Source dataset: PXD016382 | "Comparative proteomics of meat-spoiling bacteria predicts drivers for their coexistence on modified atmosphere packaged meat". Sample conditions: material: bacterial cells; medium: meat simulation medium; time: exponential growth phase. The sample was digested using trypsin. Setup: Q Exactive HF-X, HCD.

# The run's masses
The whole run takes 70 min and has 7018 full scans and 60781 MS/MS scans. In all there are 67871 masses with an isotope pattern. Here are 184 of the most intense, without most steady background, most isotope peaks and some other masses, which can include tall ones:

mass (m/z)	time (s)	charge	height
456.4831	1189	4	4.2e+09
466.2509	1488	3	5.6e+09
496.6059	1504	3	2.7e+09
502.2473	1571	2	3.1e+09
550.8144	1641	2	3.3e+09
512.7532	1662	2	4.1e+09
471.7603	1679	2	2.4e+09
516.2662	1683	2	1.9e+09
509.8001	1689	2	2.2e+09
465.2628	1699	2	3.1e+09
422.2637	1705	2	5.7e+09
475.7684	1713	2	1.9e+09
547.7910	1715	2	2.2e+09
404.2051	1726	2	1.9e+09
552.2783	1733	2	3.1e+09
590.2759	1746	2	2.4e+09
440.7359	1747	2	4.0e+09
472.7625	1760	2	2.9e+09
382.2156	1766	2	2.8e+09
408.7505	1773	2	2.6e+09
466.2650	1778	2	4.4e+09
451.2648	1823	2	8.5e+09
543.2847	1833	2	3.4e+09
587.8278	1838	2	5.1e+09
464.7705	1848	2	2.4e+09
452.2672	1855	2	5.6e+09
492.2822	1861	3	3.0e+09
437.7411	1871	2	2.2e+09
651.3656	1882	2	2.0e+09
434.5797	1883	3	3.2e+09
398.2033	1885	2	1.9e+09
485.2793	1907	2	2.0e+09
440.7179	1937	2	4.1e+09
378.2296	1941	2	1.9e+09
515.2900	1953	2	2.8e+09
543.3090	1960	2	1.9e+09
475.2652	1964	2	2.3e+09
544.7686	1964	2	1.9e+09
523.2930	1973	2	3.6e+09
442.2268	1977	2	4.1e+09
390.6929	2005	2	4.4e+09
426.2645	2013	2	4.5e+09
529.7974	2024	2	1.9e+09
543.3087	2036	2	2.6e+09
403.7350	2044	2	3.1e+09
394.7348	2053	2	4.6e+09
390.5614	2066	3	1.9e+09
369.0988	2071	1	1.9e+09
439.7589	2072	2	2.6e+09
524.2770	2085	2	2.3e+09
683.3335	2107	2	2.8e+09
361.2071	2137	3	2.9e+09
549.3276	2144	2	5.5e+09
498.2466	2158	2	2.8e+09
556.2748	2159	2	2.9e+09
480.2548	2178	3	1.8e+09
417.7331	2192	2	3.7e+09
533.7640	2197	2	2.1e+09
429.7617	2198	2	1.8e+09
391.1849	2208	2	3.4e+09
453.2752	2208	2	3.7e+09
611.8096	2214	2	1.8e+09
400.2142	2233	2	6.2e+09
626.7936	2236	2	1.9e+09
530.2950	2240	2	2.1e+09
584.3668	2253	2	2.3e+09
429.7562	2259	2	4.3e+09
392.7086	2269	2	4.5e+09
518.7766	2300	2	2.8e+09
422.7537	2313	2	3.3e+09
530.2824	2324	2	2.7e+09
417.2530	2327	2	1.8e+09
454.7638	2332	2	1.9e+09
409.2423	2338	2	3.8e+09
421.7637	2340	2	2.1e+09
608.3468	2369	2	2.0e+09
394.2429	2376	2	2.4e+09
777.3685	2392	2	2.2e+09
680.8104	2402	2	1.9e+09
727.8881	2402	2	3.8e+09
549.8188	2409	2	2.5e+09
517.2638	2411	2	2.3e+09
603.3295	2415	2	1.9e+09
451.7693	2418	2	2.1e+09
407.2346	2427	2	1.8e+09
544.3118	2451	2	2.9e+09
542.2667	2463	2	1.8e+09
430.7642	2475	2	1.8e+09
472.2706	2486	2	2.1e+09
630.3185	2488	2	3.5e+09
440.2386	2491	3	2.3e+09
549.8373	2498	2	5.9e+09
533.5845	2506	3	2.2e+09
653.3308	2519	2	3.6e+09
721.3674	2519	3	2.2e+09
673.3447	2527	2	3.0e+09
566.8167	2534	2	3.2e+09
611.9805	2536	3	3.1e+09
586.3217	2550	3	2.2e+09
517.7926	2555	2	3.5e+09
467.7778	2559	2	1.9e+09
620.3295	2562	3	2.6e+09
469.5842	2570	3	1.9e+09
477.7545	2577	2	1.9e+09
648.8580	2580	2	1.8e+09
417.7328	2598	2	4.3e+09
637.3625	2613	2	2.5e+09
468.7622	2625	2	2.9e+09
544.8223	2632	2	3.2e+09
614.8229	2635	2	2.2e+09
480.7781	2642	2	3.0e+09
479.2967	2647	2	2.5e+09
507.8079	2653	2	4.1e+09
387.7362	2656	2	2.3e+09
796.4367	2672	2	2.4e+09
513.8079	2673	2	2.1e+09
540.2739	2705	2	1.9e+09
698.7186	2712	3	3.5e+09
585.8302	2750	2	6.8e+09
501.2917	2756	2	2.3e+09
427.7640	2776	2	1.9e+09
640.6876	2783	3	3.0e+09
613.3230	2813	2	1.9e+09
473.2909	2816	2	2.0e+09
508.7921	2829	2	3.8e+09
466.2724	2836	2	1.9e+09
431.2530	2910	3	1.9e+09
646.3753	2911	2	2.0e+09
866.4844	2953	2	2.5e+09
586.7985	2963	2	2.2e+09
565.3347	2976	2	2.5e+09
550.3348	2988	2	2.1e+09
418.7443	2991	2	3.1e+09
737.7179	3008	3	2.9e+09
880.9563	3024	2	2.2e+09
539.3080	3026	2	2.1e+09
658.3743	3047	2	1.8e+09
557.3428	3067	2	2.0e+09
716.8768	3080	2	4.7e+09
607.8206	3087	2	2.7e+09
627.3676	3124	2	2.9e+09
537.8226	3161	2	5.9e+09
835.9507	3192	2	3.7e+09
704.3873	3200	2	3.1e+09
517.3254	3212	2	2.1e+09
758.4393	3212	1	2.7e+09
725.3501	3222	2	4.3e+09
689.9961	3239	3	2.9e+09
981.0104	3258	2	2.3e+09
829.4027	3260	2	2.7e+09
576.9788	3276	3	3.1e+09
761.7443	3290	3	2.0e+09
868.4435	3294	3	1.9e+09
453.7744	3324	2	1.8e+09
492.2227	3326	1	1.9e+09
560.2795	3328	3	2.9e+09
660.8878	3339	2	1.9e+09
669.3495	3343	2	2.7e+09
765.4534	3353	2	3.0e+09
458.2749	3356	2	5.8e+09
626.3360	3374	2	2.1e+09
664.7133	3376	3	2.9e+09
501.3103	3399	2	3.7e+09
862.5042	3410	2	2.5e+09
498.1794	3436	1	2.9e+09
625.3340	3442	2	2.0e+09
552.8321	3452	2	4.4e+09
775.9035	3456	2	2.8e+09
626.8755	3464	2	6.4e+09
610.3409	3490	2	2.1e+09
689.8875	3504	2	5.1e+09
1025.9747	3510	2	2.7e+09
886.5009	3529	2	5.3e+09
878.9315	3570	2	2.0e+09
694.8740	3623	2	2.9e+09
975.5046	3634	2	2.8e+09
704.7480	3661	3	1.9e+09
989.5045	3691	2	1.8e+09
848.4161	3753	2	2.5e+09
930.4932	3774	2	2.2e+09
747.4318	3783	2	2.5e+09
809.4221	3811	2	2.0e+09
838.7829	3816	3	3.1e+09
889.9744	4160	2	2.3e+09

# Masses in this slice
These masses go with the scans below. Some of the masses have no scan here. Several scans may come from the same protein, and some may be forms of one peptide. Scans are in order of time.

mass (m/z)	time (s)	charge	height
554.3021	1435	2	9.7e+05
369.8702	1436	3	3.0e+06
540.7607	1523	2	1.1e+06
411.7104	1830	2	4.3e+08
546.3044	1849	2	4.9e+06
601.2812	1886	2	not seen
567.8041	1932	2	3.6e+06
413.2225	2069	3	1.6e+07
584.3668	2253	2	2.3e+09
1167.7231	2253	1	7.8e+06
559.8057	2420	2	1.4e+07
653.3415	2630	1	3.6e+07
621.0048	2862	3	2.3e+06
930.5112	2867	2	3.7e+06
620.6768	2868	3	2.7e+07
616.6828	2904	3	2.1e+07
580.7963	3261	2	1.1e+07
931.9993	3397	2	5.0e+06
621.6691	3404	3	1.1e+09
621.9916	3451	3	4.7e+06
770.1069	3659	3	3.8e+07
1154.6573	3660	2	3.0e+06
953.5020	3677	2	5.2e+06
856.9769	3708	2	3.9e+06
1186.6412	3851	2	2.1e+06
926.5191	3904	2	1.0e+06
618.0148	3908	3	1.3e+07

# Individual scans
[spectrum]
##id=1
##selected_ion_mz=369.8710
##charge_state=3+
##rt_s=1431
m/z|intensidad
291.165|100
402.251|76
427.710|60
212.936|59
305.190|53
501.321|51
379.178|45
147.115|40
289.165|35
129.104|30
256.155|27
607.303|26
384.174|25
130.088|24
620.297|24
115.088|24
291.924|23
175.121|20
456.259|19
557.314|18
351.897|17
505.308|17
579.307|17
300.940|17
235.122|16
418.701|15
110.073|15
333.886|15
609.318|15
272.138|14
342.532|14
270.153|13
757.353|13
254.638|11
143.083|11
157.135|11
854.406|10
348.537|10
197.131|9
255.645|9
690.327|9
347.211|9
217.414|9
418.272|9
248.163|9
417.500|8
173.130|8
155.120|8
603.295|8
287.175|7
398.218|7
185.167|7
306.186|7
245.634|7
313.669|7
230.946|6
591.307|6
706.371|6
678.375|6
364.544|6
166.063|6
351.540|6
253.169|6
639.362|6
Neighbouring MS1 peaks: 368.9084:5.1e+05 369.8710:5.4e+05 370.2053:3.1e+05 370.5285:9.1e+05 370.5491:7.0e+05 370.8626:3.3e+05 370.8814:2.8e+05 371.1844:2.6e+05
Annotated peaks: 147.115 [y1 +K] | 248.163 [y2 +T] | 305.190 [y3 +G] | 418.272 [y4 +I] | 505.308 [y5 +S] | 456.259 [b4] | 603.295 [b5 +M(+15.99)] | 690.327 [b6 +S] | 129.104 [y1-H2O] | 130.088 [y1-NH3] | 287.175 [y3-H2O] | 253.169 [b2-NH3] | 348.537 [prec-CH4SO 3+]
Proposed peptide: LREGM(+15.99)SIGTK, 90%

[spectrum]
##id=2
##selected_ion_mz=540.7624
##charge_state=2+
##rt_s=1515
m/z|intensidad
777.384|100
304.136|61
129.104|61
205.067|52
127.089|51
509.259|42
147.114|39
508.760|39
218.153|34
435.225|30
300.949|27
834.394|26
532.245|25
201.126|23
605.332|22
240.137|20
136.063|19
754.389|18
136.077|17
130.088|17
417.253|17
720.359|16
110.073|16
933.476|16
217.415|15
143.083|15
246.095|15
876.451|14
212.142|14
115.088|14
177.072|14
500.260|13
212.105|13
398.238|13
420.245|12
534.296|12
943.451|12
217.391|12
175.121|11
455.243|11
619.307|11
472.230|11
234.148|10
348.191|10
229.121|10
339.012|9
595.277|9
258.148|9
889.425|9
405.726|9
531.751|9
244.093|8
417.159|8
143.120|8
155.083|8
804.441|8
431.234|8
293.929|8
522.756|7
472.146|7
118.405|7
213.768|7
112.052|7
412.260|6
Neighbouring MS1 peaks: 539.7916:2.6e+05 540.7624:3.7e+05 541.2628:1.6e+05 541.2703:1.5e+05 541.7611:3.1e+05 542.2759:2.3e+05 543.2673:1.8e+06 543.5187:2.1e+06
Annotated peaks: 147.114 [y1 +K] | 234.148 [y2 +S] | 348.191 [y3 +N] | 435.225 [y4 +S] | 534.296 [y5 +V] | 605.332 [y6 +A] | 720.359 [y7 +D] | 777.384 [y8 +G] | 876.451 [y9 +V] | 933.476 [y10 +G] | 205.067 [b2 +M(+15.99)G] | 304.136 [b3 +V] | 129.104 [y1-H2O] | 130.088 [y1-NH3] | 240.137 [b3-CH4SO] | 177.072 [a2] | 508.760 [prec-CH4SO 2+] | 531.751 [prec-H2O 2+] | 532.245 [prec-NH3 2+] | 244.093 [internal-GDA] | 258.148 [internal-AVS] | 509.259 [prec-CH4SO 2+ isotope]
Proposed peptide: M(+15.99)GVGDAVSNSK, 99%

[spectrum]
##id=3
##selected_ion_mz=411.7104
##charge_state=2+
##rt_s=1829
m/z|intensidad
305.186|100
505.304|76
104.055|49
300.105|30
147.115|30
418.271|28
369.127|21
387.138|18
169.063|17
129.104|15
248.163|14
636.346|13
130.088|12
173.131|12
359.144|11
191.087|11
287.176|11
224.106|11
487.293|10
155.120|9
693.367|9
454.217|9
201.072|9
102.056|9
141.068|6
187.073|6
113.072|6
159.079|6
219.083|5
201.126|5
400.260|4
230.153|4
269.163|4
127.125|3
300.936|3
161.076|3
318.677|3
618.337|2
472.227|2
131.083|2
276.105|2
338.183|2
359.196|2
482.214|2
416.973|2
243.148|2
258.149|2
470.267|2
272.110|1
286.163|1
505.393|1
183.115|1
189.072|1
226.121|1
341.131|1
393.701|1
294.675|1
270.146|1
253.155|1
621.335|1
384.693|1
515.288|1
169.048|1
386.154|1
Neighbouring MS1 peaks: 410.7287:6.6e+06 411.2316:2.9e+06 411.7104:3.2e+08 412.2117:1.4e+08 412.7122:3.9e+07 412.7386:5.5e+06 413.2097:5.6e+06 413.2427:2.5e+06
Relative to scan 1, this peptide measures about 285.18 Da lighter. Shared peaks include that scan's y1, y2, y3, y4 and y5.
Annotated peaks: 147.115 [y1 +K] | 248.163 [y2 +T] | 305.186 [y3 +G] | 418.271 [y4 +I] | 505.304 [y5 +S] | 253.155 [y5 2+] | 636.346 [y6 +M] | 318.677 [y6 2+] | 693.367 [y7 +G] | 187.073 [b2 +EG] | 129.104 [y1-H2O] | 130.088 [y1-NH3] | 230.153 [y2-H2O] | 287.176 [y3-H2O] | 400.260 [y4-H2O] | 201.126 [y4-NH3 2+] | 487.293 [y5-H2O] | 618.337 [y6-H2O] | 338.183 [y7-H2O 2+] | 169.063 [b2-H2O] | 300.105 [b3-H2O] | 387.138 [b4-H2O] | 102.056 [a1] | 159.079 [a2] | 161.076 [internal-GM-CO] | 189.072 [internal-GM] | 191.087 [internal-MS-CO] | 201.072 [internal-MS-H2O] | 219.083 [internal-MS] | 258.149 [internal-SIG] | 276.105 [internal-GMS] | 359.196 [internal-SIGT] | 104.055 [Imm-M]
Proposed peptide: EGMSIGTK, 98%

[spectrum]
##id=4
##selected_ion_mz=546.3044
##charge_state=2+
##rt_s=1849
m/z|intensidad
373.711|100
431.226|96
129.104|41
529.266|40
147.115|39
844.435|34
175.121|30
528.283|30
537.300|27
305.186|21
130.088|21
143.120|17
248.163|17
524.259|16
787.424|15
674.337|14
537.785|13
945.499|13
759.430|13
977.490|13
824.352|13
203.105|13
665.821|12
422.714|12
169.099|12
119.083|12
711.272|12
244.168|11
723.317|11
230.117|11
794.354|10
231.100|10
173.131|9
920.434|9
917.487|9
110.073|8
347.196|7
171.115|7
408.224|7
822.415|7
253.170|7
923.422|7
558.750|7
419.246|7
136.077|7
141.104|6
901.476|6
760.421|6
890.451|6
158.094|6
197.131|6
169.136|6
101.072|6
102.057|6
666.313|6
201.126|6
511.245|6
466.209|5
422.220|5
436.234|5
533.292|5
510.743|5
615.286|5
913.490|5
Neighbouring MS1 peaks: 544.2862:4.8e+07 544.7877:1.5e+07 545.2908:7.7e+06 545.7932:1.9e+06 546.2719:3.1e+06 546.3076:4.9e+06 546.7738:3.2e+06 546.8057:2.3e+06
Compared with scan 1, the neutral mass is about 16.00 Da lighter. Shared peaks include that scan's y1, y2 and y3. Moved by the same mass: scan 1's b6 to 674.337.
Annotated peaks: 147.115 [y1 +K] | 248.163 [y2 +T] | 305.186 [y3 +G] | 822.415 [y8] | 674.337 [b6] | 787.424 [b7 +I] | 945.499 [b9 +GT] | 129.104 [y1-H2O] | 130.088 [y1-NH3] | 253.170 [b2-NH3] | 759.430 [a7] | 537.300 [prec-H2O 2+] | 102.057 [Imm-E]
Proposed peptide: LREGMSIGTK, 99%

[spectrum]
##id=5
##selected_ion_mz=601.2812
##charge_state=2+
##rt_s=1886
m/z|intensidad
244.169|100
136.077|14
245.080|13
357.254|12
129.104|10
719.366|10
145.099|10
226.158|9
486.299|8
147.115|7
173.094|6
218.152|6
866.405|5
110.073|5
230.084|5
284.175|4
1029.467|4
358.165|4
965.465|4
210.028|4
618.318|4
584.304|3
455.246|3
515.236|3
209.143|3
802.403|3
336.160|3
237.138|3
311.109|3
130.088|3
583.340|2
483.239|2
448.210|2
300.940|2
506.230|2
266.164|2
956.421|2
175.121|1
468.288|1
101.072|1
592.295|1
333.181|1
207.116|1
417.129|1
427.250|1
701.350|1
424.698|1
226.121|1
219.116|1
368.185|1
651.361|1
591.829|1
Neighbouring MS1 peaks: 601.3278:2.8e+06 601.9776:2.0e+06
Annotated peaks: 147.115 [y1 +K] | 218.152 [y2 +A] | 333.181 [y3 +D] | 448.210 [y4 +D] | 618.318 [y6 +GI] | 719.366 [y7 +T] | 866.405 [y8 +M(+15.99)] | 1029.467 [y9 +Y] | 515.236 [y9 2+] | 173.094 [b2 +TA] | 336.160 [b3 +Y] | 129.104 [y1-H2O] | 130.088 [y1-NH3] | 701.350 [y7-H2O] | 802.403 [y8-CH4SO] | 424.698 [y8-H2O 2+] | 965.465 [y9-CH4SO] | 483.239 [y9-CH4SO 2+] | 506.230 [y9-H2O 2+] | 145.099 [a2] | 136.077 [Imm-Y]
Proposed peptide: TAYM(+15.99)TGIDDAK, 99%

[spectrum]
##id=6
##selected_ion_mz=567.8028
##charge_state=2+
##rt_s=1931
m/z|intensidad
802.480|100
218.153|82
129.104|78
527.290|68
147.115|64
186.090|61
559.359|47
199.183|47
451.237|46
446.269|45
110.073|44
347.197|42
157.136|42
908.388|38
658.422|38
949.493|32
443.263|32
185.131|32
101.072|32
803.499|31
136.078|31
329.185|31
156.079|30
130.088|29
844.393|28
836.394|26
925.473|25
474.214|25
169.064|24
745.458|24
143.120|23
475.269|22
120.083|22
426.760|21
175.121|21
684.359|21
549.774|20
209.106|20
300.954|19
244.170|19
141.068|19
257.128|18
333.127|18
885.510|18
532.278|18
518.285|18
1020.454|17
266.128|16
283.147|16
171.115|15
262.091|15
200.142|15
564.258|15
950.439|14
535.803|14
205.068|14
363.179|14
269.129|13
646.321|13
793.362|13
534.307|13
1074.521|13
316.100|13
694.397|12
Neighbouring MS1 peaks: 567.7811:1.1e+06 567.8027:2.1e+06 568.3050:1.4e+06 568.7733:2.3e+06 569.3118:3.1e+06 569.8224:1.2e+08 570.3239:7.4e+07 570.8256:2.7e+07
Annotated peaks: 147.115 [y1 +K] | 218.153 [y2 +A] | 347.197 [y3 +E] | 446.269 [y4 +V] | 658.422 [y6 +VI] | 745.458 [y7 +S] | 802.480 [y8 +G] | 532.278 [y10 2+ +NM(+15.99)] | 186.090 [b2 +AN] | 333.127 [b3 +M(+15.99)] | 129.104 [y1-H2O] | 130.088 [y1-NH3] | 200.142 [y2-H2O] | 329.185 [y3-H2O] | 169.064 [b2-NH3] | 269.129 [b3-CH4SO] | 316.100 [b3-NH3] | 535.803 [prec-CH4SO 2+]
Proposed peptide: ANM(+15.99)GSVIVEAK, 99%

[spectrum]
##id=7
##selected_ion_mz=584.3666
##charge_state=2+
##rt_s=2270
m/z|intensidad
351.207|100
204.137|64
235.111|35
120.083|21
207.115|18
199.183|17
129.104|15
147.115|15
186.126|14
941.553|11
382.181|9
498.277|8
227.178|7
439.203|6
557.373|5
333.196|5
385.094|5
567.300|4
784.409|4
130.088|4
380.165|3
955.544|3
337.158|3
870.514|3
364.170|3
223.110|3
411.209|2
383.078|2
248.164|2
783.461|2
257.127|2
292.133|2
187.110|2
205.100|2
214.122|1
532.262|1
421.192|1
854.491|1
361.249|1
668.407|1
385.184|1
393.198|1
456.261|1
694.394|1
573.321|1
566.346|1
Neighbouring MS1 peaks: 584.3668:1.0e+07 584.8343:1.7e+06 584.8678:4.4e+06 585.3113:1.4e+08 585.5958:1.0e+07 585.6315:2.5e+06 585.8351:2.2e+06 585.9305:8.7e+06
Annotated peaks: 147.115 [y1 +K] | 248.164 [y2 +T] | 361.249 [y3 +I] | 557.373 [y5 +PV] | 870.514 [y8 +GQQ] | 941.553 [y9 +A] | 227.178 [b2 +LI] | 129.104 [y1-H2O] | 130.088 [y1-NH3] | 668.407 [y6-NH3] | 199.183 [a2]
Proposed peptide: LIAGQQPVITK, 99%

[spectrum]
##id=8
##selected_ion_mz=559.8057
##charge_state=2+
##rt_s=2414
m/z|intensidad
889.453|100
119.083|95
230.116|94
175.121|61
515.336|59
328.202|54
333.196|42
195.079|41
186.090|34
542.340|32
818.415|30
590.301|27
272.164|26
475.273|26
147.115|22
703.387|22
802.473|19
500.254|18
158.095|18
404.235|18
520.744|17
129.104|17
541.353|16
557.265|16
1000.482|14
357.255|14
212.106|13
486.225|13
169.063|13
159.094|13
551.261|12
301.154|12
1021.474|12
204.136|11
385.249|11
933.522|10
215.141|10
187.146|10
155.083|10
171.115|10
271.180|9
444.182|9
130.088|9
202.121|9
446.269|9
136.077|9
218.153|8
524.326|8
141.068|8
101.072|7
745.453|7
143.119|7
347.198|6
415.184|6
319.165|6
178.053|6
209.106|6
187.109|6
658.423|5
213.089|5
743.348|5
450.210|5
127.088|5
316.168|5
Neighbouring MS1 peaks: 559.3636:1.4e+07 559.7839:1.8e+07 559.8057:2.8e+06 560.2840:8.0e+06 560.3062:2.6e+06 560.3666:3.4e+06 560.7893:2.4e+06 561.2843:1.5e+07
Against scan 6, this peptide measures about 15.99 Da lighter. Recurring here: scan 6's b2, y1, y2, y3, y4, y6, y7 and y8.
Annotated peaks: 147.115 [y1 +K] | 218.153 [y2 +A] | 347.198 [y3 +E] | 446.269 [y4 +V] | 658.423 [y6 +VI] | 745.453 [y7 +S] | 802.473 [y8 +G] | 933.522 [y9 +M] | 186.090 [b2 +AN] | 129.104 [y1-H2O] | 130.088 [y1-NH3] | 169.063 [b2-NH3] | 158.095 [a2]
Proposed peptide: ANMGSVIVEAK, 90%
Probable second peptide in the scan: TQADIDAAWK, charge 2, m/z 559.78; its peaks: 230.116 [b2] | 301.154 [b3] | 333.196 [y2] | 404.235 [y3] | 475.273 [y4] | 590.301 [y5] | 703.387 [y6] | 818.415 [y7] | 889.453 [y8]

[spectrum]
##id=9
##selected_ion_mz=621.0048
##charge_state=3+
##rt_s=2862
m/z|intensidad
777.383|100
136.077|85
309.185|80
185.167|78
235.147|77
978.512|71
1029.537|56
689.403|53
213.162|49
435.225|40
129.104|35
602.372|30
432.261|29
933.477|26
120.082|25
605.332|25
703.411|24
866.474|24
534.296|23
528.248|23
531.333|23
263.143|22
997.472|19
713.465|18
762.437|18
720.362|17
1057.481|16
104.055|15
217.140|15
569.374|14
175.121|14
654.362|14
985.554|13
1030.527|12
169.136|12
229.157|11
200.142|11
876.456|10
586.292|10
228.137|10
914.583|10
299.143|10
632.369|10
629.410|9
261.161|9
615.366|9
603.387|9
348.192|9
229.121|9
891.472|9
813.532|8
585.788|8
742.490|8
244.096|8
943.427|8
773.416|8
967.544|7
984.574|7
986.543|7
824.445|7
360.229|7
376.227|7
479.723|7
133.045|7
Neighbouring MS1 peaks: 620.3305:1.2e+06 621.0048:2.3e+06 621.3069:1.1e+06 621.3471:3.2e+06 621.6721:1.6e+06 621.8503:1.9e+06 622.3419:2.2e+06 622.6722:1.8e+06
Compared with scan 2, this peptide measures about 780.48 Da heavier. The peaks in common include that scan's y3, y4, y5, y6, y7, y8, y9 and y10. Shifted by that mass: scan 2's b2 to 985.554 (b9 here).
Annotated peaks: 348.192 [y3 +NSK] | 435.225 [y4 +S] | 534.296 [y5 +V] | 605.332 [y6 +A] | 720.362 [y7 +D] | 777.383 [y8 +G] | 876.456 [y9 +V] | 933.477 [y10 +G] | 229.121 [b2 +ID] | 569.374 [b5 +KIV] | 985.554 [b9] | 129.104 [y1-H2O] | 967.544 [b9-H2O] | 244.096 [internal-GDA] | 104.055 [Imm-M]
Proposed peptide: IDKIVLN(+0.98)MGVGDAVSNSK, 95%

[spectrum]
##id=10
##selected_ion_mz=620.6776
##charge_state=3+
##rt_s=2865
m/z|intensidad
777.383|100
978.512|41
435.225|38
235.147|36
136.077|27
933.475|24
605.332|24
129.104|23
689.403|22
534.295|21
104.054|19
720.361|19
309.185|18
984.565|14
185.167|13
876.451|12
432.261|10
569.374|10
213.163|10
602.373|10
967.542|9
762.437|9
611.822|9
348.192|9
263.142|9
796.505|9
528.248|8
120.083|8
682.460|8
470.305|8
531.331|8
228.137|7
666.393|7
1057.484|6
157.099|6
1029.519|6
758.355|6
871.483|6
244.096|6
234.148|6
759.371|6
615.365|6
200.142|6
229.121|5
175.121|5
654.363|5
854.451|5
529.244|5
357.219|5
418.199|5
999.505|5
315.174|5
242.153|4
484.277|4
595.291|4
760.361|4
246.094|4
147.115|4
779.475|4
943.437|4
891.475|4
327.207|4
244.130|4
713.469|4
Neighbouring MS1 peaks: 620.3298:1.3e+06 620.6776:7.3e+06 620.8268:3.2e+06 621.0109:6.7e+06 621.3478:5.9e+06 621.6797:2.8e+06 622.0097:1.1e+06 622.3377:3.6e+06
Compared with scan 9, this peptide measures about 0.98 Da lighter. The peaks in common include that scan's y3, y4, y5, y6, y7, y8, y9 and y10. Moved by the same mass: scan 9's b9 to 984.565.
Annotated peaks: 147.115 [y1 +K] | 234.148 [y2 +S] | 348.192 [y3 +N] | 435.225 [y4 +S] | 534.295 [y5 +V] | 605.332 [y6 +A] | 720.361 [y7 +D] | 777.383 [y8 +G] | 876.451 [y9 +V] | 933.475 [y10 +G] | 229.121 [b2 +ID] | 357.219 [b3 +K] | 470.305 [b4 +I] | 569.374 [b5 +V] | 682.460 [b6 +L] | 796.505 [b7 +N] | 984.565 [b9 +MG] | 129.104 [y1-H2O] | 418.199 [y4-NH3] | 759.371 [y8-H2O] | 760.361 [y8-NH3] | 779.475 [b7-NH3] | 967.542 [b9-NH3] | 484.277 [b9-NH3 2+] | 157.099 [internal-GV] | 185.167 [internal-IV-CO] | 200.142 [internal-LN-CO] | 213.163 [internal-IV] | 228.137 [internal-LN] | 244.096 [internal-GDA] | 244.130 [internal-DK] | 246.094 [internal-NM] | 327.207 [internal-VLN] | 104.054 [Imm-M]
Proposed peptide: IDKIVLNMGVGDAVSNSK, 99%

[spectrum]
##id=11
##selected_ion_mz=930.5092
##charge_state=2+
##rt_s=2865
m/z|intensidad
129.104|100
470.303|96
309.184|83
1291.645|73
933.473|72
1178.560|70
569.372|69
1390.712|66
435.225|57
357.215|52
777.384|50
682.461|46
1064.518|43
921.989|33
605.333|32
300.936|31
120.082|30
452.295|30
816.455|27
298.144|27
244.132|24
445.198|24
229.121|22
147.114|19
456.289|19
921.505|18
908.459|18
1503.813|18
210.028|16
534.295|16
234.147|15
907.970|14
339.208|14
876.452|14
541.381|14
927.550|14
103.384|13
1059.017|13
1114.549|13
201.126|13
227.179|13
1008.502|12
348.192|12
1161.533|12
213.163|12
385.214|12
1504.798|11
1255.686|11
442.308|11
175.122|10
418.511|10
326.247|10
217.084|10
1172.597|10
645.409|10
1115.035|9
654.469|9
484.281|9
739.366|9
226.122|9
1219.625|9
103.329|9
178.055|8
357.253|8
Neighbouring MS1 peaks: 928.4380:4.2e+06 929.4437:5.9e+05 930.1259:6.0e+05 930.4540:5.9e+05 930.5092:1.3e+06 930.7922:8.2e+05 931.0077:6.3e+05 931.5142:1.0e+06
The same neutral mass as scan 10, in a different charge state and at about the same time. Shared peaks include scan 10's y2, y3, y4, y5, y6, y8, y9 and y10.
Annotated peaks: 147.114 [y1 +K] | 234.147 [y2 +S] | 348.192 [y3 +N] | 435.225 [y4 +S] | 534.295 [y5 +V] | 605.333 [y6 +A] | 777.384 [y8 +GD] | 876.452 [y9 +V] | 933.473 [y10 +G] | 1064.518 [y11 +M] | 1178.560 [y12 +N] | 1291.645 [y13 +L] | 1390.712 [y14 +V] | 1503.813 [y15 +I] | 816.455 [y16 2+ +K] | 229.121 [b2 +ID] | 357.215 [b3 +K] | 470.303 [b4 +I] | 569.372 [b5 +V] | 682.461 [b6 +L] | 927.550 [b8 +NM] | 1255.686 [b12] | 129.104 [y1-H2O] | 1161.533 [y12-NH3] | 339.208 [b3-H2O] | 452.295 [b4-H2O] | 201.126 [a2] | 442.308 [a4] | 541.381 [a5] | 921.505 [prec-H2O 2+] | 921.989 [prec-NH3 2+] | 213.163 [internal-IV] | 244.132 [internal-DK] | 326.247 [internal-IVL] | 456.289 [internal-DKIV]
Proposed peptide: IDKIVLNMGVGDAVSNSK, 99%

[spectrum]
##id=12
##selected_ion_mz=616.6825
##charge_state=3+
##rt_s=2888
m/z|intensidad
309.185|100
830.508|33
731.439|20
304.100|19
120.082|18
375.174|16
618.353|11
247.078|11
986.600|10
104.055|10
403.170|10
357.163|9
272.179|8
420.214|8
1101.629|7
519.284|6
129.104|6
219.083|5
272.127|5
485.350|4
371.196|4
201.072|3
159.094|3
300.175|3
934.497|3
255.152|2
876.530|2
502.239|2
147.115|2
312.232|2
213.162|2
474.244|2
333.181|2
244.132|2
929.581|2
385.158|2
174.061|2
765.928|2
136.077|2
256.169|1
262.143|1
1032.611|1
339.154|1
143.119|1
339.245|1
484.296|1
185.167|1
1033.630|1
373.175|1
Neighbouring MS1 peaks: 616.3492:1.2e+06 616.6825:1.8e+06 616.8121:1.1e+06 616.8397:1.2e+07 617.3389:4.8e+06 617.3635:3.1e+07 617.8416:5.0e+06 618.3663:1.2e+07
Annotated peaks: -
Proposed peptide: unknown

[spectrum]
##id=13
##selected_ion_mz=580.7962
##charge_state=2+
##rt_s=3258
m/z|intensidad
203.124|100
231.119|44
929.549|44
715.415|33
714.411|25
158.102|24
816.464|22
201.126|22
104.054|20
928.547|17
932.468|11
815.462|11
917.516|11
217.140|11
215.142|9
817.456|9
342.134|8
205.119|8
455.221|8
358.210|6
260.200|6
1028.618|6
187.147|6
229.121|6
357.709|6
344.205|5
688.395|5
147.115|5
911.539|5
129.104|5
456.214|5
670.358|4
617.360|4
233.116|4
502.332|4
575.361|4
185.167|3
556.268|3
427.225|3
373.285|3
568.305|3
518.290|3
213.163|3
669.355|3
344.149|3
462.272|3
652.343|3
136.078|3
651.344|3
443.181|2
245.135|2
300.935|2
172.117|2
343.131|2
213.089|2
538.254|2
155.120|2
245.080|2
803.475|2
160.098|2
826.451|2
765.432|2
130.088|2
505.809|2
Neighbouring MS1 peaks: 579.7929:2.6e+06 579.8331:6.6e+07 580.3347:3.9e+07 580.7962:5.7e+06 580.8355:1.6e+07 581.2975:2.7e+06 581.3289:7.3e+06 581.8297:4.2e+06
Annotated peaks: 147.115 [y1 +K] | 260.200 [y2 +L] | 518.290 [y4 +EE] | 617.360 [y5 +V] | 688.395 [y6 +A] | 932.468 [y8 +DE] | 229.121 [b2 +N(+0.98)L] | 344.149 [b3 +D] | 129.104 [y1-H2O] | 130.088 [y1-NH3] | 201.126 [a2]
Proposed peptide: N(+0.98)LDEAVEELK, 90%

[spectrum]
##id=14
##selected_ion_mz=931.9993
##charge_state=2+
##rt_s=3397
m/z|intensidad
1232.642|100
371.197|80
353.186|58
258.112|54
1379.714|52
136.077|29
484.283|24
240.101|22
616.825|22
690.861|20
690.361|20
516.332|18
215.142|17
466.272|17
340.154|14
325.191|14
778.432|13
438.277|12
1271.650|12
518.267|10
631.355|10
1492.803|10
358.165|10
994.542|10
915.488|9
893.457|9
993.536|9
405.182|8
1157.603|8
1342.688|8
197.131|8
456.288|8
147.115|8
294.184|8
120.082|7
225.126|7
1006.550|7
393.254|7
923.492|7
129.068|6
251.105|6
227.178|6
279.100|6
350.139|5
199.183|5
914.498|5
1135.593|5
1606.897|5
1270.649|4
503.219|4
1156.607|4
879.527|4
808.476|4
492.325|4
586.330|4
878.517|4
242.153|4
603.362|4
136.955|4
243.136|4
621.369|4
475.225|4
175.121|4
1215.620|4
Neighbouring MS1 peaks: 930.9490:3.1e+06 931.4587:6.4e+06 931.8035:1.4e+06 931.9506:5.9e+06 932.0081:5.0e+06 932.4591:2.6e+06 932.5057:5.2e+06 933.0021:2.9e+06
Annotated peaks: 175.121 [y1 +R] | 516.332 [y4 +KVN] | 778.432 [y6 +FD] | 893.457 [y7 +D] | 1006.550 [y8 +I] | 1135.593 [y9 +E] | 616.825 [y10 2+ +P] | 1379.714 [y11 +F] | 690.361 [y11 2+] | 1492.803 [y12 +I] | 258.112 [b2 +EQ] | 371.197 [b3 +L] | 484.283 [b4 +I] | 631.355 [b5 +F] | 1232.642 [b10] | 1215.620 [y10-NH3] | 240.101 [b2-H2O] | 353.186 [b3-H2O] | 466.272 [b4-H2O] | 456.288 [a4] | 603.362 [a5] | 923.492 [prec-NH3 2+] | 199.183 [internal-LI-CO] | 227.178 [internal-LI] | 242.153 [internal-QL] | 120.082 [Imm-F] | 690.861 [y11 2+ isotope]
Proposed peptide: EQLIFPEIDFDKVNR, 99%
Probable second peptide in the scan: EIDYANYDASVEVVFK, charge 2, m/z 931.46; its peaks: 147.115 [y1] | 243.136 [b2] | 294.184 [y2] | 358.165 [b3] | 393.254 [y3] | 492.325 [y4] | 621.369 [y5] | 993.536 [y9] | 1156.607 [y10] | 1270.649 [y11]

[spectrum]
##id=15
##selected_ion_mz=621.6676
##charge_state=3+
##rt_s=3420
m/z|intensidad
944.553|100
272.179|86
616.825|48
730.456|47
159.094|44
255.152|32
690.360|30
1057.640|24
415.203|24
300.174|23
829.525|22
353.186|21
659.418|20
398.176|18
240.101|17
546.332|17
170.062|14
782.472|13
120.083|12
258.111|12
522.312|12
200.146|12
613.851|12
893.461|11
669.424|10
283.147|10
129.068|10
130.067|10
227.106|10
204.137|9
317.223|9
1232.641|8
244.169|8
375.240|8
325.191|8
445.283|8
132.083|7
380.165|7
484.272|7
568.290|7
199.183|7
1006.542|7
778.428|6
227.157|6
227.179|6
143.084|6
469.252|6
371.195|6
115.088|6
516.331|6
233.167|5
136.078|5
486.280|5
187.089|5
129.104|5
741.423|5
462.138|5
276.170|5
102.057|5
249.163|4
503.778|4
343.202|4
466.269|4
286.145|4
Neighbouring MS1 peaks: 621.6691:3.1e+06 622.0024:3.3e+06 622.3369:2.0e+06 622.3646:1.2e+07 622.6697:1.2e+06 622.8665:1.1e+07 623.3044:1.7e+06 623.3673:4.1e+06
The same neutral mass as scan 14, at another charge and at about the same time. Shared peaks include that scan's b3, b10, y4, y6, y7, y8, y10 2+ and y11 2+.
Annotated peaks: 516.331 [y4] | 778.428 [y6 +FD] | 893.461 [y7 +D] | 1006.542 [y8 +I] | 503.778 [y8 2+] | 568.290 [y9 2+ +E] | 616.825 [y10 2+ +P] | 690.360 [y11 2+ +F] | 258.111 [b2 +EQ] | 371.195 [b3 +L] | 1232.641 [b10] | 240.101 [b2-H2O] | 353.186 [b3-H2O] | 466.269 [b4-H2O] | 102.057 [a1] | 343.202 [a3] | 120.083 [Imm-F]
Proposed peptide: EQLIFPEIDFDKVNR, 99%

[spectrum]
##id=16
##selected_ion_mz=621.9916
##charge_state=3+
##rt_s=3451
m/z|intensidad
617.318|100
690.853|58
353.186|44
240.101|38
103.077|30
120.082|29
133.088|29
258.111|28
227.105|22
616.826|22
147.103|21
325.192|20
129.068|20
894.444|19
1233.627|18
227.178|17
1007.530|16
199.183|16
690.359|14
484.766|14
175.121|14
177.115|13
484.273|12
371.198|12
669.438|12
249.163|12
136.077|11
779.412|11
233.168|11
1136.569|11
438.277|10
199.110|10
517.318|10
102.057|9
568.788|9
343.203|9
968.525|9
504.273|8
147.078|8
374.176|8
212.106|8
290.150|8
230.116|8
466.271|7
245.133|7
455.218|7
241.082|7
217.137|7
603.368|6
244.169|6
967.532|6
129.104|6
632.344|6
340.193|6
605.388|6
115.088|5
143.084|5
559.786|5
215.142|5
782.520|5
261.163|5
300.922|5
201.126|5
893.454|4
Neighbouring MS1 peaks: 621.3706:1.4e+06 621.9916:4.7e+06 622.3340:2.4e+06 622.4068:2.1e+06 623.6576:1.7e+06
Compared with scan 14, this peptide measures about 0.97 Da heavier. Recurring here: scan 14's b2, b3 and y1. Shifted by that mass, divided by the ion's charge: scan 14's y6 to 779.412, y7 to 894.444, y8 to 1007.530, y9 to 1136.569, y10 2+ to 617.318.
Annotated peaks: 175.121 [y1 +R] | 290.150 [y2 +N(+0.98)] | 517.318 [y4 +KV] | 632.344 [y5 +D] | 779.412 [y6 +F] | 894.444 [y7 +D] | 1007.530 [y8 +I] | 504.273 [y8 2+] | 1136.569 [y9 +E] | 568.788 [y9 2+] | 1233.627 [y10 +P] | 617.318 [y10 2+] | 690.853 [y11 2+ +F] | 258.111 [b2 +EQ] | 371.198 [b3 +L] | 559.786 [y9-H2O 2+] | 240.101 [b2-H2O] | 241.082 [b2-NH3] | 353.186 [b3-H2O] | 466.271 [b4-H2O] | 102.057 [a1] | 230.116 [a2] | 343.203 [a3] | 199.110 [internal-PE-CO] | 199.183 [internal-LI-CO] | 217.137 [internal-FP-CO] | 227.105 [internal-PE] | 227.178 [internal-LI] | 233.168 [internal-IF-CO] | 245.133 [internal-FP] | 261.163 [internal-IF] | 340.193 [internal-PEI] | 374.176 [internal-FPE] | 455.218 [internal-PEID] | 120.082 [Imm-F]
Proposed peptide: EQLIFPEIDFDKVN(+0.98)R, 99%

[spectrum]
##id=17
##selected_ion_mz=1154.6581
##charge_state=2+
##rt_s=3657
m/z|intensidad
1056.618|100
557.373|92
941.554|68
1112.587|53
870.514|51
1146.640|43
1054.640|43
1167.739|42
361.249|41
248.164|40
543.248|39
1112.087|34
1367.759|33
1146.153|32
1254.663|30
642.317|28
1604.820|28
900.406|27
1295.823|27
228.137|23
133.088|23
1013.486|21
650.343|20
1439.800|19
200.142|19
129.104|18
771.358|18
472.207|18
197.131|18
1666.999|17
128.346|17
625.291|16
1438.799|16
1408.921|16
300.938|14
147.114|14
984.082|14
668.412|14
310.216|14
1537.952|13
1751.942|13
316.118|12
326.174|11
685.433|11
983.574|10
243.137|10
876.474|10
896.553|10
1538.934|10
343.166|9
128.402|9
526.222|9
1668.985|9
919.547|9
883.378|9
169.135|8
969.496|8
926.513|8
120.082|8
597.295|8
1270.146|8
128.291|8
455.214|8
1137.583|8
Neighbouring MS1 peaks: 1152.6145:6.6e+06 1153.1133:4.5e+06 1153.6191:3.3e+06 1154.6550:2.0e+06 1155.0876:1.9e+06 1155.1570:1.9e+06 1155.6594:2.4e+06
Against scan 7, the neutral mass is about 1140.58 Da heavier. Shared peaks include that scan's y1, y2, y3, y5, y8 and y9. Moved by the same mass: that scan's b2 to 1367.759 (b12 here).
Annotated peaks: 147.114 [y1 +K] | 248.164 [y2 +T] | 361.249 [y3 +I] | 557.373 [y5 +PV] | 685.433 [y6 +Q] | 870.514 [y8 +GQ] | 941.554 [y9 +A] | 1054.640 [y10 +I] | 1295.823 [y12 +KL] | 1537.952 [y14 +EL] | 1666.999 [y15 +E] | 983.574 [y18 2+ +EAV] | 228.137 [b2 +NL] | 343.166 [b3 +D] | 472.207 [b4 +E] | 543.248 [b5 +A] | 642.317 [b6 +V] | 771.358 [b7 +E] | 900.406 [b8 +E] | 1013.486 [b9 +L] | 1254.663 [b11 +KL] | 1367.759 [b12 +I] | 1438.799 [b13 +A] | 1751.942 [b16 +GQQ] | 876.474 [b16 2+] | 129.104 [y1-H2O] | 668.412 [y6-NH3] | 526.222 [b5-NH3] | 625.291 [b6-NH3] | 883.378 [b8-NH3] | 200.142 [a2] | 1146.153 [prec-NH3 2+] | 169.135 [internal-PV-CO] | 197.131 [internal-PV] | 243.137 [internal-EL] | 310.216 [internal-PVI] | 316.118 [internal-DEA] | 984.082 [y18 2+ isotope] | 1439.800 [b13 isotope]
Proposed peptide: NLDEAVEELKLIAGQQPVITK, 99%

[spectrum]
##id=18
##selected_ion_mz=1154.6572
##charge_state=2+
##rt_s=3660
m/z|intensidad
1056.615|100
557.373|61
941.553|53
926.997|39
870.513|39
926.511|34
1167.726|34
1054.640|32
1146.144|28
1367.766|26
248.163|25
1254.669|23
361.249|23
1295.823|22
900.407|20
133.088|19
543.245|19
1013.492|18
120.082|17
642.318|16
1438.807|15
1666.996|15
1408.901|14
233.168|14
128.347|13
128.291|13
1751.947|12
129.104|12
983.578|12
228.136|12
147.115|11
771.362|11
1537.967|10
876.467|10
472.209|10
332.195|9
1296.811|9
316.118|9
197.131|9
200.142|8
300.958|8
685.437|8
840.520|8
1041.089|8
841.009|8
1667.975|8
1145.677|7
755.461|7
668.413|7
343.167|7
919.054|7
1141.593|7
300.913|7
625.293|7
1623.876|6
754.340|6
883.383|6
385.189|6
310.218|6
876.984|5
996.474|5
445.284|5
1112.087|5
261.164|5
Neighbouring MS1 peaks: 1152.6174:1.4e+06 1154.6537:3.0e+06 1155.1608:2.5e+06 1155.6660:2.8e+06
Same precursor as scan 17 and at about the same time. Recurring here: that scan's y6, y8, y9, y10, y12, y14, y15 and y18 2+.
Annotated peaks: 147.115 [y1 +K] | 248.163 [y2 +T] | 361.249 [y3 +I] | 557.373 [y5 +PV] | 685.437 [y6 +Q] | 870.513 [y8 +GQ] | 941.553 [y9 +A] | 1054.640 [y10 +I] | 1167.726 [y11 +L] | 1295.823 [y12 +K] | 1408.901 [y13 +L] | 1537.967 [y14 +E] | 1666.996 [y15 +E] | 919.054 [y17 2+ +AV] | 983.578 [y18 2+ +E] | 1041.089 [y19 2+ +D] | 228.136 [b2 +NL] | 343.167 [b3 +D] | 472.209 [b4 +E] | 543.245 [b5 +A] | 642.318 [b6 +V] | 771.362 [b7 +E] | 900.407 [b8 +E] | 1013.492 [b9 +L] | 1141.593 [b10 +K] | 1254.669 [b11 +L] | 1367.766 [b12 +I] | 1438.807 [b13 +A] | 1623.876 [b15 +GQ] | 1751.947 [b16 +Q] | 876.467 [b16 2+] | 129.104 [y1-H2O] | 668.413 [y6-NH3] | 625.293 [b6-NH3] | 754.340 [b7-NH3] | 883.383 [b8-NH3] | 996.474 [b9-NH3] | 200.142 [a2] | 1146.144 [prec-NH3 2+] | 197.131 [internal-PV] | 310.218 [internal-PVI] | 316.118 [internal-DEA] | 385.189 [internal-AGQQ]
Proposed peptide: NLDEAVEELKLIAGQQPVITK, 99%

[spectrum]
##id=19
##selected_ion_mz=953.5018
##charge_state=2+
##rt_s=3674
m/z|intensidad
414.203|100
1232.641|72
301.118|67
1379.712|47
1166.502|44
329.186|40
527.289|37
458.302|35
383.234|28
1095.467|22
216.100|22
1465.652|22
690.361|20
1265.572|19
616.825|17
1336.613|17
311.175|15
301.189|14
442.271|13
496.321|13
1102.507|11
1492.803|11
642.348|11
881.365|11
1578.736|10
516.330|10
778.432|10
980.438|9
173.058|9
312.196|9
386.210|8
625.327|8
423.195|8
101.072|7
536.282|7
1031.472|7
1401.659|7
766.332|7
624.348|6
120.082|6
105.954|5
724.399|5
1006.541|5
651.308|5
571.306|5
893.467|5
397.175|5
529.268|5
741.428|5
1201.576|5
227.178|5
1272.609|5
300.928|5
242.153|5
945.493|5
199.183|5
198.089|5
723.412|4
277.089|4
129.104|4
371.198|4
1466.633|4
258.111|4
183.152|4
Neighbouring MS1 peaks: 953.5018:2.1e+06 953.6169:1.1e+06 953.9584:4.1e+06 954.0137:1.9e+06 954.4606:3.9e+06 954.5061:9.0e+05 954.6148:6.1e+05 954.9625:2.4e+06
Relative to scan 14, this peptide measures about 43.01 Da heavier. The peaks in common include that scan's y4, y6, y7, y8, y10 2+, y11, y11 2+ and y12. Shifted by that mass: scan 14's b2 to 301.118, b3 to 414.203, b4 to 527.289.
Annotated peaks: 516.330 [y4] | 778.432 [y6 +FD] | 893.467 [y7 +D] | 1006.541 [y8 +I] | 1232.641 [y10 +PE] | 616.825 [y10 2+] | 1379.712 [y11 +F] | 690.361 [y11 2+] | 1492.803 [y12 +I] | 173.058 [b1 +(+43.01)-E] | 301.118 [b2 +Q] | 414.203 [b3 +L] | 527.289 [b4 +I] | 397.175 [b3-NH3] | 386.210 [a3] | 199.183 [internal-LI-CO] | 227.178 [internal-LI] | 242.153 [internal-QL] | 101.072 [Imm-Q] | 120.082 [Imm-F]
Proposed peptide: (+43.01)-EQLIFPEIDFDKVNR, 90%

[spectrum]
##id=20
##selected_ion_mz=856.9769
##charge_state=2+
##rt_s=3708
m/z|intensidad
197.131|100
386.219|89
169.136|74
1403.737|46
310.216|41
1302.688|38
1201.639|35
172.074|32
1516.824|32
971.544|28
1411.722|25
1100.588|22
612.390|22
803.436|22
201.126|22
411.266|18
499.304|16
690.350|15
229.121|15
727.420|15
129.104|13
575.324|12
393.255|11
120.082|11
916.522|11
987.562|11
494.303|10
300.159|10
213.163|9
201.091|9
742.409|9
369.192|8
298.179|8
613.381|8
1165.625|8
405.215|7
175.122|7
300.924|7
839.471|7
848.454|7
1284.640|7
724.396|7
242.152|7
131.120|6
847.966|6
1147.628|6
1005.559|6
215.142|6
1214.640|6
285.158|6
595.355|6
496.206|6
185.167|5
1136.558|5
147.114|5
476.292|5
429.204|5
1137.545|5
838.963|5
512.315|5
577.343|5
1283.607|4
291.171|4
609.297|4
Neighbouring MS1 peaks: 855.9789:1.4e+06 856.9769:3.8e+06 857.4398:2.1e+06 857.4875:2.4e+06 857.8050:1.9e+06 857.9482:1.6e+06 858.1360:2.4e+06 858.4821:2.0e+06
Annotated peaks: 175.122 [y1 +R] | 386.219 [y3 +PN] | 499.304 [y4 +I] | 612.390 [y5 +L] | 727.420 [y6 +D] | 971.544 [y8 +IM] | 1100.588 [y9 +E] | 1201.639 [y10 +T] | 1302.688 [y11 +T] | 1403.737 [y12 +T] | 1516.824 [y13 +L] | 197.131 [b2 +PV] | 310.216 [b3 +L] | 411.266 [b4 +T] | 512.315 [b5 +T] | 742.409 [b7 +TE] | 1214.640 [b11] | 369.192 [y3-NH3] | 393.255 [b4-H2O] | 494.303 [b5-H2O] | 595.355 [b6-H2O] | 724.396 [b7-H2O] | 169.136 [a2] | 847.966 [prec-H2O 2+] | 185.167 [internal-VL-CO] | 201.126 [internal-DL-CO] | 213.163 [internal-VL] | 215.142 [internal-LT] | 229.121 [internal-DL]
Proposed peptide: PVLTTTEIMDLIPNR, 99%

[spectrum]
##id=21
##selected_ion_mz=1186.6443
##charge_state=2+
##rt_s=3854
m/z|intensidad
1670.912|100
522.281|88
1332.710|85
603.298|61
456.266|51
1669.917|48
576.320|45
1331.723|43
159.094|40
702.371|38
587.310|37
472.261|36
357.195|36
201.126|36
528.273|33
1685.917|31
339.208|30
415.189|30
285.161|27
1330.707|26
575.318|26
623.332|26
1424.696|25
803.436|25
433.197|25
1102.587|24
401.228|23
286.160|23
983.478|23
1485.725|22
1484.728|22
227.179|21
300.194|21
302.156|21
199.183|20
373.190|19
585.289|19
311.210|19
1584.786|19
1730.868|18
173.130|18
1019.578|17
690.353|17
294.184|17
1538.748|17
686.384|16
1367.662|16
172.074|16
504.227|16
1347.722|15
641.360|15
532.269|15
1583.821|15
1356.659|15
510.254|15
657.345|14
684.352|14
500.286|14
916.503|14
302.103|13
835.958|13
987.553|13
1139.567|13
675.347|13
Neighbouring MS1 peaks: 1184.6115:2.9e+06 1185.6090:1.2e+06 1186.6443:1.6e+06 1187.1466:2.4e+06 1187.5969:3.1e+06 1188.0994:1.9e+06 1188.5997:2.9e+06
Annotated peaks: -
Proposed peptide: no reliable match

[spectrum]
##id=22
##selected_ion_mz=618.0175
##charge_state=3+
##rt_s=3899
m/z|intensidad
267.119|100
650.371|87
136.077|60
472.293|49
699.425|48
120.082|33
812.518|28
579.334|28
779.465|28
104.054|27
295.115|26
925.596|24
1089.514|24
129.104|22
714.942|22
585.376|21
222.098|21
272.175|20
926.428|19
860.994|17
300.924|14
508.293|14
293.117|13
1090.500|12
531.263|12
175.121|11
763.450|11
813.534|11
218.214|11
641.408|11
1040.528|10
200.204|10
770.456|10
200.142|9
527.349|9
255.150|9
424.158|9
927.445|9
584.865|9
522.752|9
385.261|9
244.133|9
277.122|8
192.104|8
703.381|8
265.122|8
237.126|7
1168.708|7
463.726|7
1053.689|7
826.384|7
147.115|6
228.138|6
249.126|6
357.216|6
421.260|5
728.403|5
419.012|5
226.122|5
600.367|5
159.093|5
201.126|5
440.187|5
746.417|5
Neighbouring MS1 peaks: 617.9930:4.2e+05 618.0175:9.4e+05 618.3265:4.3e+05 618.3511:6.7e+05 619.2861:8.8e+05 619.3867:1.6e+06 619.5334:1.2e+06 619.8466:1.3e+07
Annotated peaks: 175.121 [y1 +R] | 272.175 [y2 +P] | 385.261 [y3 +L] | 472.293 [y4 +S] | 585.376 [y5 +I] | 699.425 [y6 +N] | 812.518 [y7 +I] | 925.596 [y8 +L] | 1053.689 [y9 +K] | 527.349 [y9 2+] | 1168.708 [y10 +D] | 584.865 [y10 2+] | 641.408 [y11 2+ +L] | 714.942 [y12 2+ +F] | 779.465 [y13 2+ +E] | 860.994 [y14 2+ +Y] | 295.115 [b2 +MY] | 424.158 [b3 +E] | 927.445 [b7] | 1040.528 [b8 +L] | 255.150 [y2-NH3] | 228.138 [y4-NH3 2+] | 770.456 [y13-H2O 2+] | 267.119 [a2] | 201.126 [internal-IS] | 244.133 [internal-DK] | 249.126 [internal-EF-CO] | 265.122 [internal-YE-CO] | 277.122 [internal-EF] | 293.117 [internal-YE] | 357.216 [internal-LDK] | 440.187 [internal-YEF] | 104.054 [Imm-M] | 120.082 [Imm-F] | 136.077 [Imm-Y]
Proposed peptide: MYEFLDKLINISLPR, 90%
Probable second peptide in the scan: FGLDHEINYIAASFVR, charge 3, m/z 617.99; its peaks: 421.260 [y3] | 508.293 [y4] | 579.334 [y5] | 650.371 [y6] | 763.450 [y7] | 1089.514 [b9]

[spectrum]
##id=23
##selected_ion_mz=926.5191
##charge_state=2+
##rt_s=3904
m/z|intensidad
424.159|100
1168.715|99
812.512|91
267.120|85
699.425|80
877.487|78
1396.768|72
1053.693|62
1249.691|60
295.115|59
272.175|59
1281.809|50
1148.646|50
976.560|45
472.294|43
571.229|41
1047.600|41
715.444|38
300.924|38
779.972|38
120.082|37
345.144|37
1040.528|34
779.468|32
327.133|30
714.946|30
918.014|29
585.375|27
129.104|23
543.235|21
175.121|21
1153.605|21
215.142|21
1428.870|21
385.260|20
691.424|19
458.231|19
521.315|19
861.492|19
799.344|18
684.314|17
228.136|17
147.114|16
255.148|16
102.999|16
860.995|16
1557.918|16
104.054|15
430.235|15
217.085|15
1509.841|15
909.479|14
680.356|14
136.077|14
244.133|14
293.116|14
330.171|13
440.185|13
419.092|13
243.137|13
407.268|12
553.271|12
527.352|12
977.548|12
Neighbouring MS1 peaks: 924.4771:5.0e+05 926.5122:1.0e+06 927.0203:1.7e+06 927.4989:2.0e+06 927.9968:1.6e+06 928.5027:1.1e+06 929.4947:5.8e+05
The same neutral mass as scan 22, at another charge and at about the same time. The peaks in common include that scan's y6, y7, y9, y9 2+, y10, y12 2+, y13 2+ and y14 2+.
Annotated peaks: 175.121 [y1 +R] | 272.175 [y2 +P] | 385.260 [y3 +L] | 472.294 [y4 +S] | 585.375 [y5 +I] | 699.425 [y6 +N] | 812.512 [y7 +I] | 1053.693 [y9 +KL] | 527.352 [y9 2+] | 1168.715 [y10 +D] | 1281.809 [y11 +L] | 1428.870 [y12 +F] | 714.946 [y12 2+] | 1557.918 [y13 +E] | 779.468 [y13 2+] | 860.995 [y14 2+ +Y] | 295.115 [b2 +MY] | 424.159 [b3 +E] | 571.229 [b4 +F] | 684.314 [b5 +L] | 799.344 [b6 +D] | 1040.528 [b8 +KL] | 1153.605 [b9 +I] | 255.148 [y2-NH3] | 267.120 [a2] | 543.235 [a4] | 918.014 [prec-NH3 2+] | 228.136 [internal-IN] | 244.133 [internal-DK] | 293.116 [internal-YE] | 440.185 [internal-YEF] | 553.271 [internal-YEFL] | 104.054 [Imm-M] | 120.082 [Imm-F] | 136.077 [Imm-Y] | 715.444 [y12 2+ isotope] | 779.972 [y13 2+ isotope] | 861.492 [y14 2+ isotope]
Proposed peptide: MYEFLDKLINISLPR, 99%

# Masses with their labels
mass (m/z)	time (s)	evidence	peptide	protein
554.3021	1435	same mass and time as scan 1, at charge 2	LREGM(+15.99)SIGTK	rplE
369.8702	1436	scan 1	LREGM(+15.99)SIGTK	rplE
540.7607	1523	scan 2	M(+15.99)GVGDAVSNSK	rplE
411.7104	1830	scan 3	EGMSIGTK	rplE
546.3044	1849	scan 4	LREGMSIGTK	rplE
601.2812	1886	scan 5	TAYM(+15.99)TGIDDAK	fabZ
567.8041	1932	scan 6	ANM(+15.99)GSVIVEAK	fabZ
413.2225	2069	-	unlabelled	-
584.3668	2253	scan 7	LIAGQQPVITK	rplE
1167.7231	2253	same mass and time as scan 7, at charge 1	LIAGQQPVITK	rplE
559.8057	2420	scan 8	ANMGSVIVEAK	fabZ
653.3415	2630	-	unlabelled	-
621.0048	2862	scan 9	IDKIVLN(+0.98)MGVGDAVSNSK	rplE
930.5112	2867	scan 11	IDKIVLNMGVGDAVSNSK	rplE
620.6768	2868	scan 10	IDKIVLNMGVGDAVSNSK	rplE
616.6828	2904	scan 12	unlabelled	-
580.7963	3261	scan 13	N(+0.98)LDEAVEELK	rplE
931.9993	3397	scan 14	EQLIFPEIDFDKVNR	rplE
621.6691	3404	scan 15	EQLIFPEIDFDKVNR	rplE
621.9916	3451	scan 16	EQLIFPEIDFDKVN(+0.98)R	rplE
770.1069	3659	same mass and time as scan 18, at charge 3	NLDEAVEELKLIAGQQPVITK	rplE
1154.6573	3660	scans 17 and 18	NLDEAVEELKLIAGQQPVITK	rplE
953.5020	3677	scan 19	(+43.01)-EQLIFPEIDFDKVNR	rplE
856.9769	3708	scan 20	PVLTTTEIMDLIPNR	fabZ
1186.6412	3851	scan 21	unlabelled	-
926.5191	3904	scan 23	MYEFLDKLINISLPR	rplE
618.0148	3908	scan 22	MYEFLDKLINISLPR	rplE

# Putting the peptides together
- Scans 1, 2, 3, 4, 7, 9, 10, 11, 13, 14, 15, 16, 17, 18, 19, 22 and 23: 9 peptides of Large ribosomal subunit protein uL5 (rplE, A0AB35G0G1). These scans cover residues 32-70, 80-89, 97-111 and 135-149 of its 180 residues.
- Scans 5, 6, 8 and 20: 3 peptides of 3-hydroxyacyl-[acyl-carrier-protein] dehydratase FabZ (fabZ, A0AB35FXI3). These scans cover residues 2-16, 84-94 and 116-126 of its 148 residues.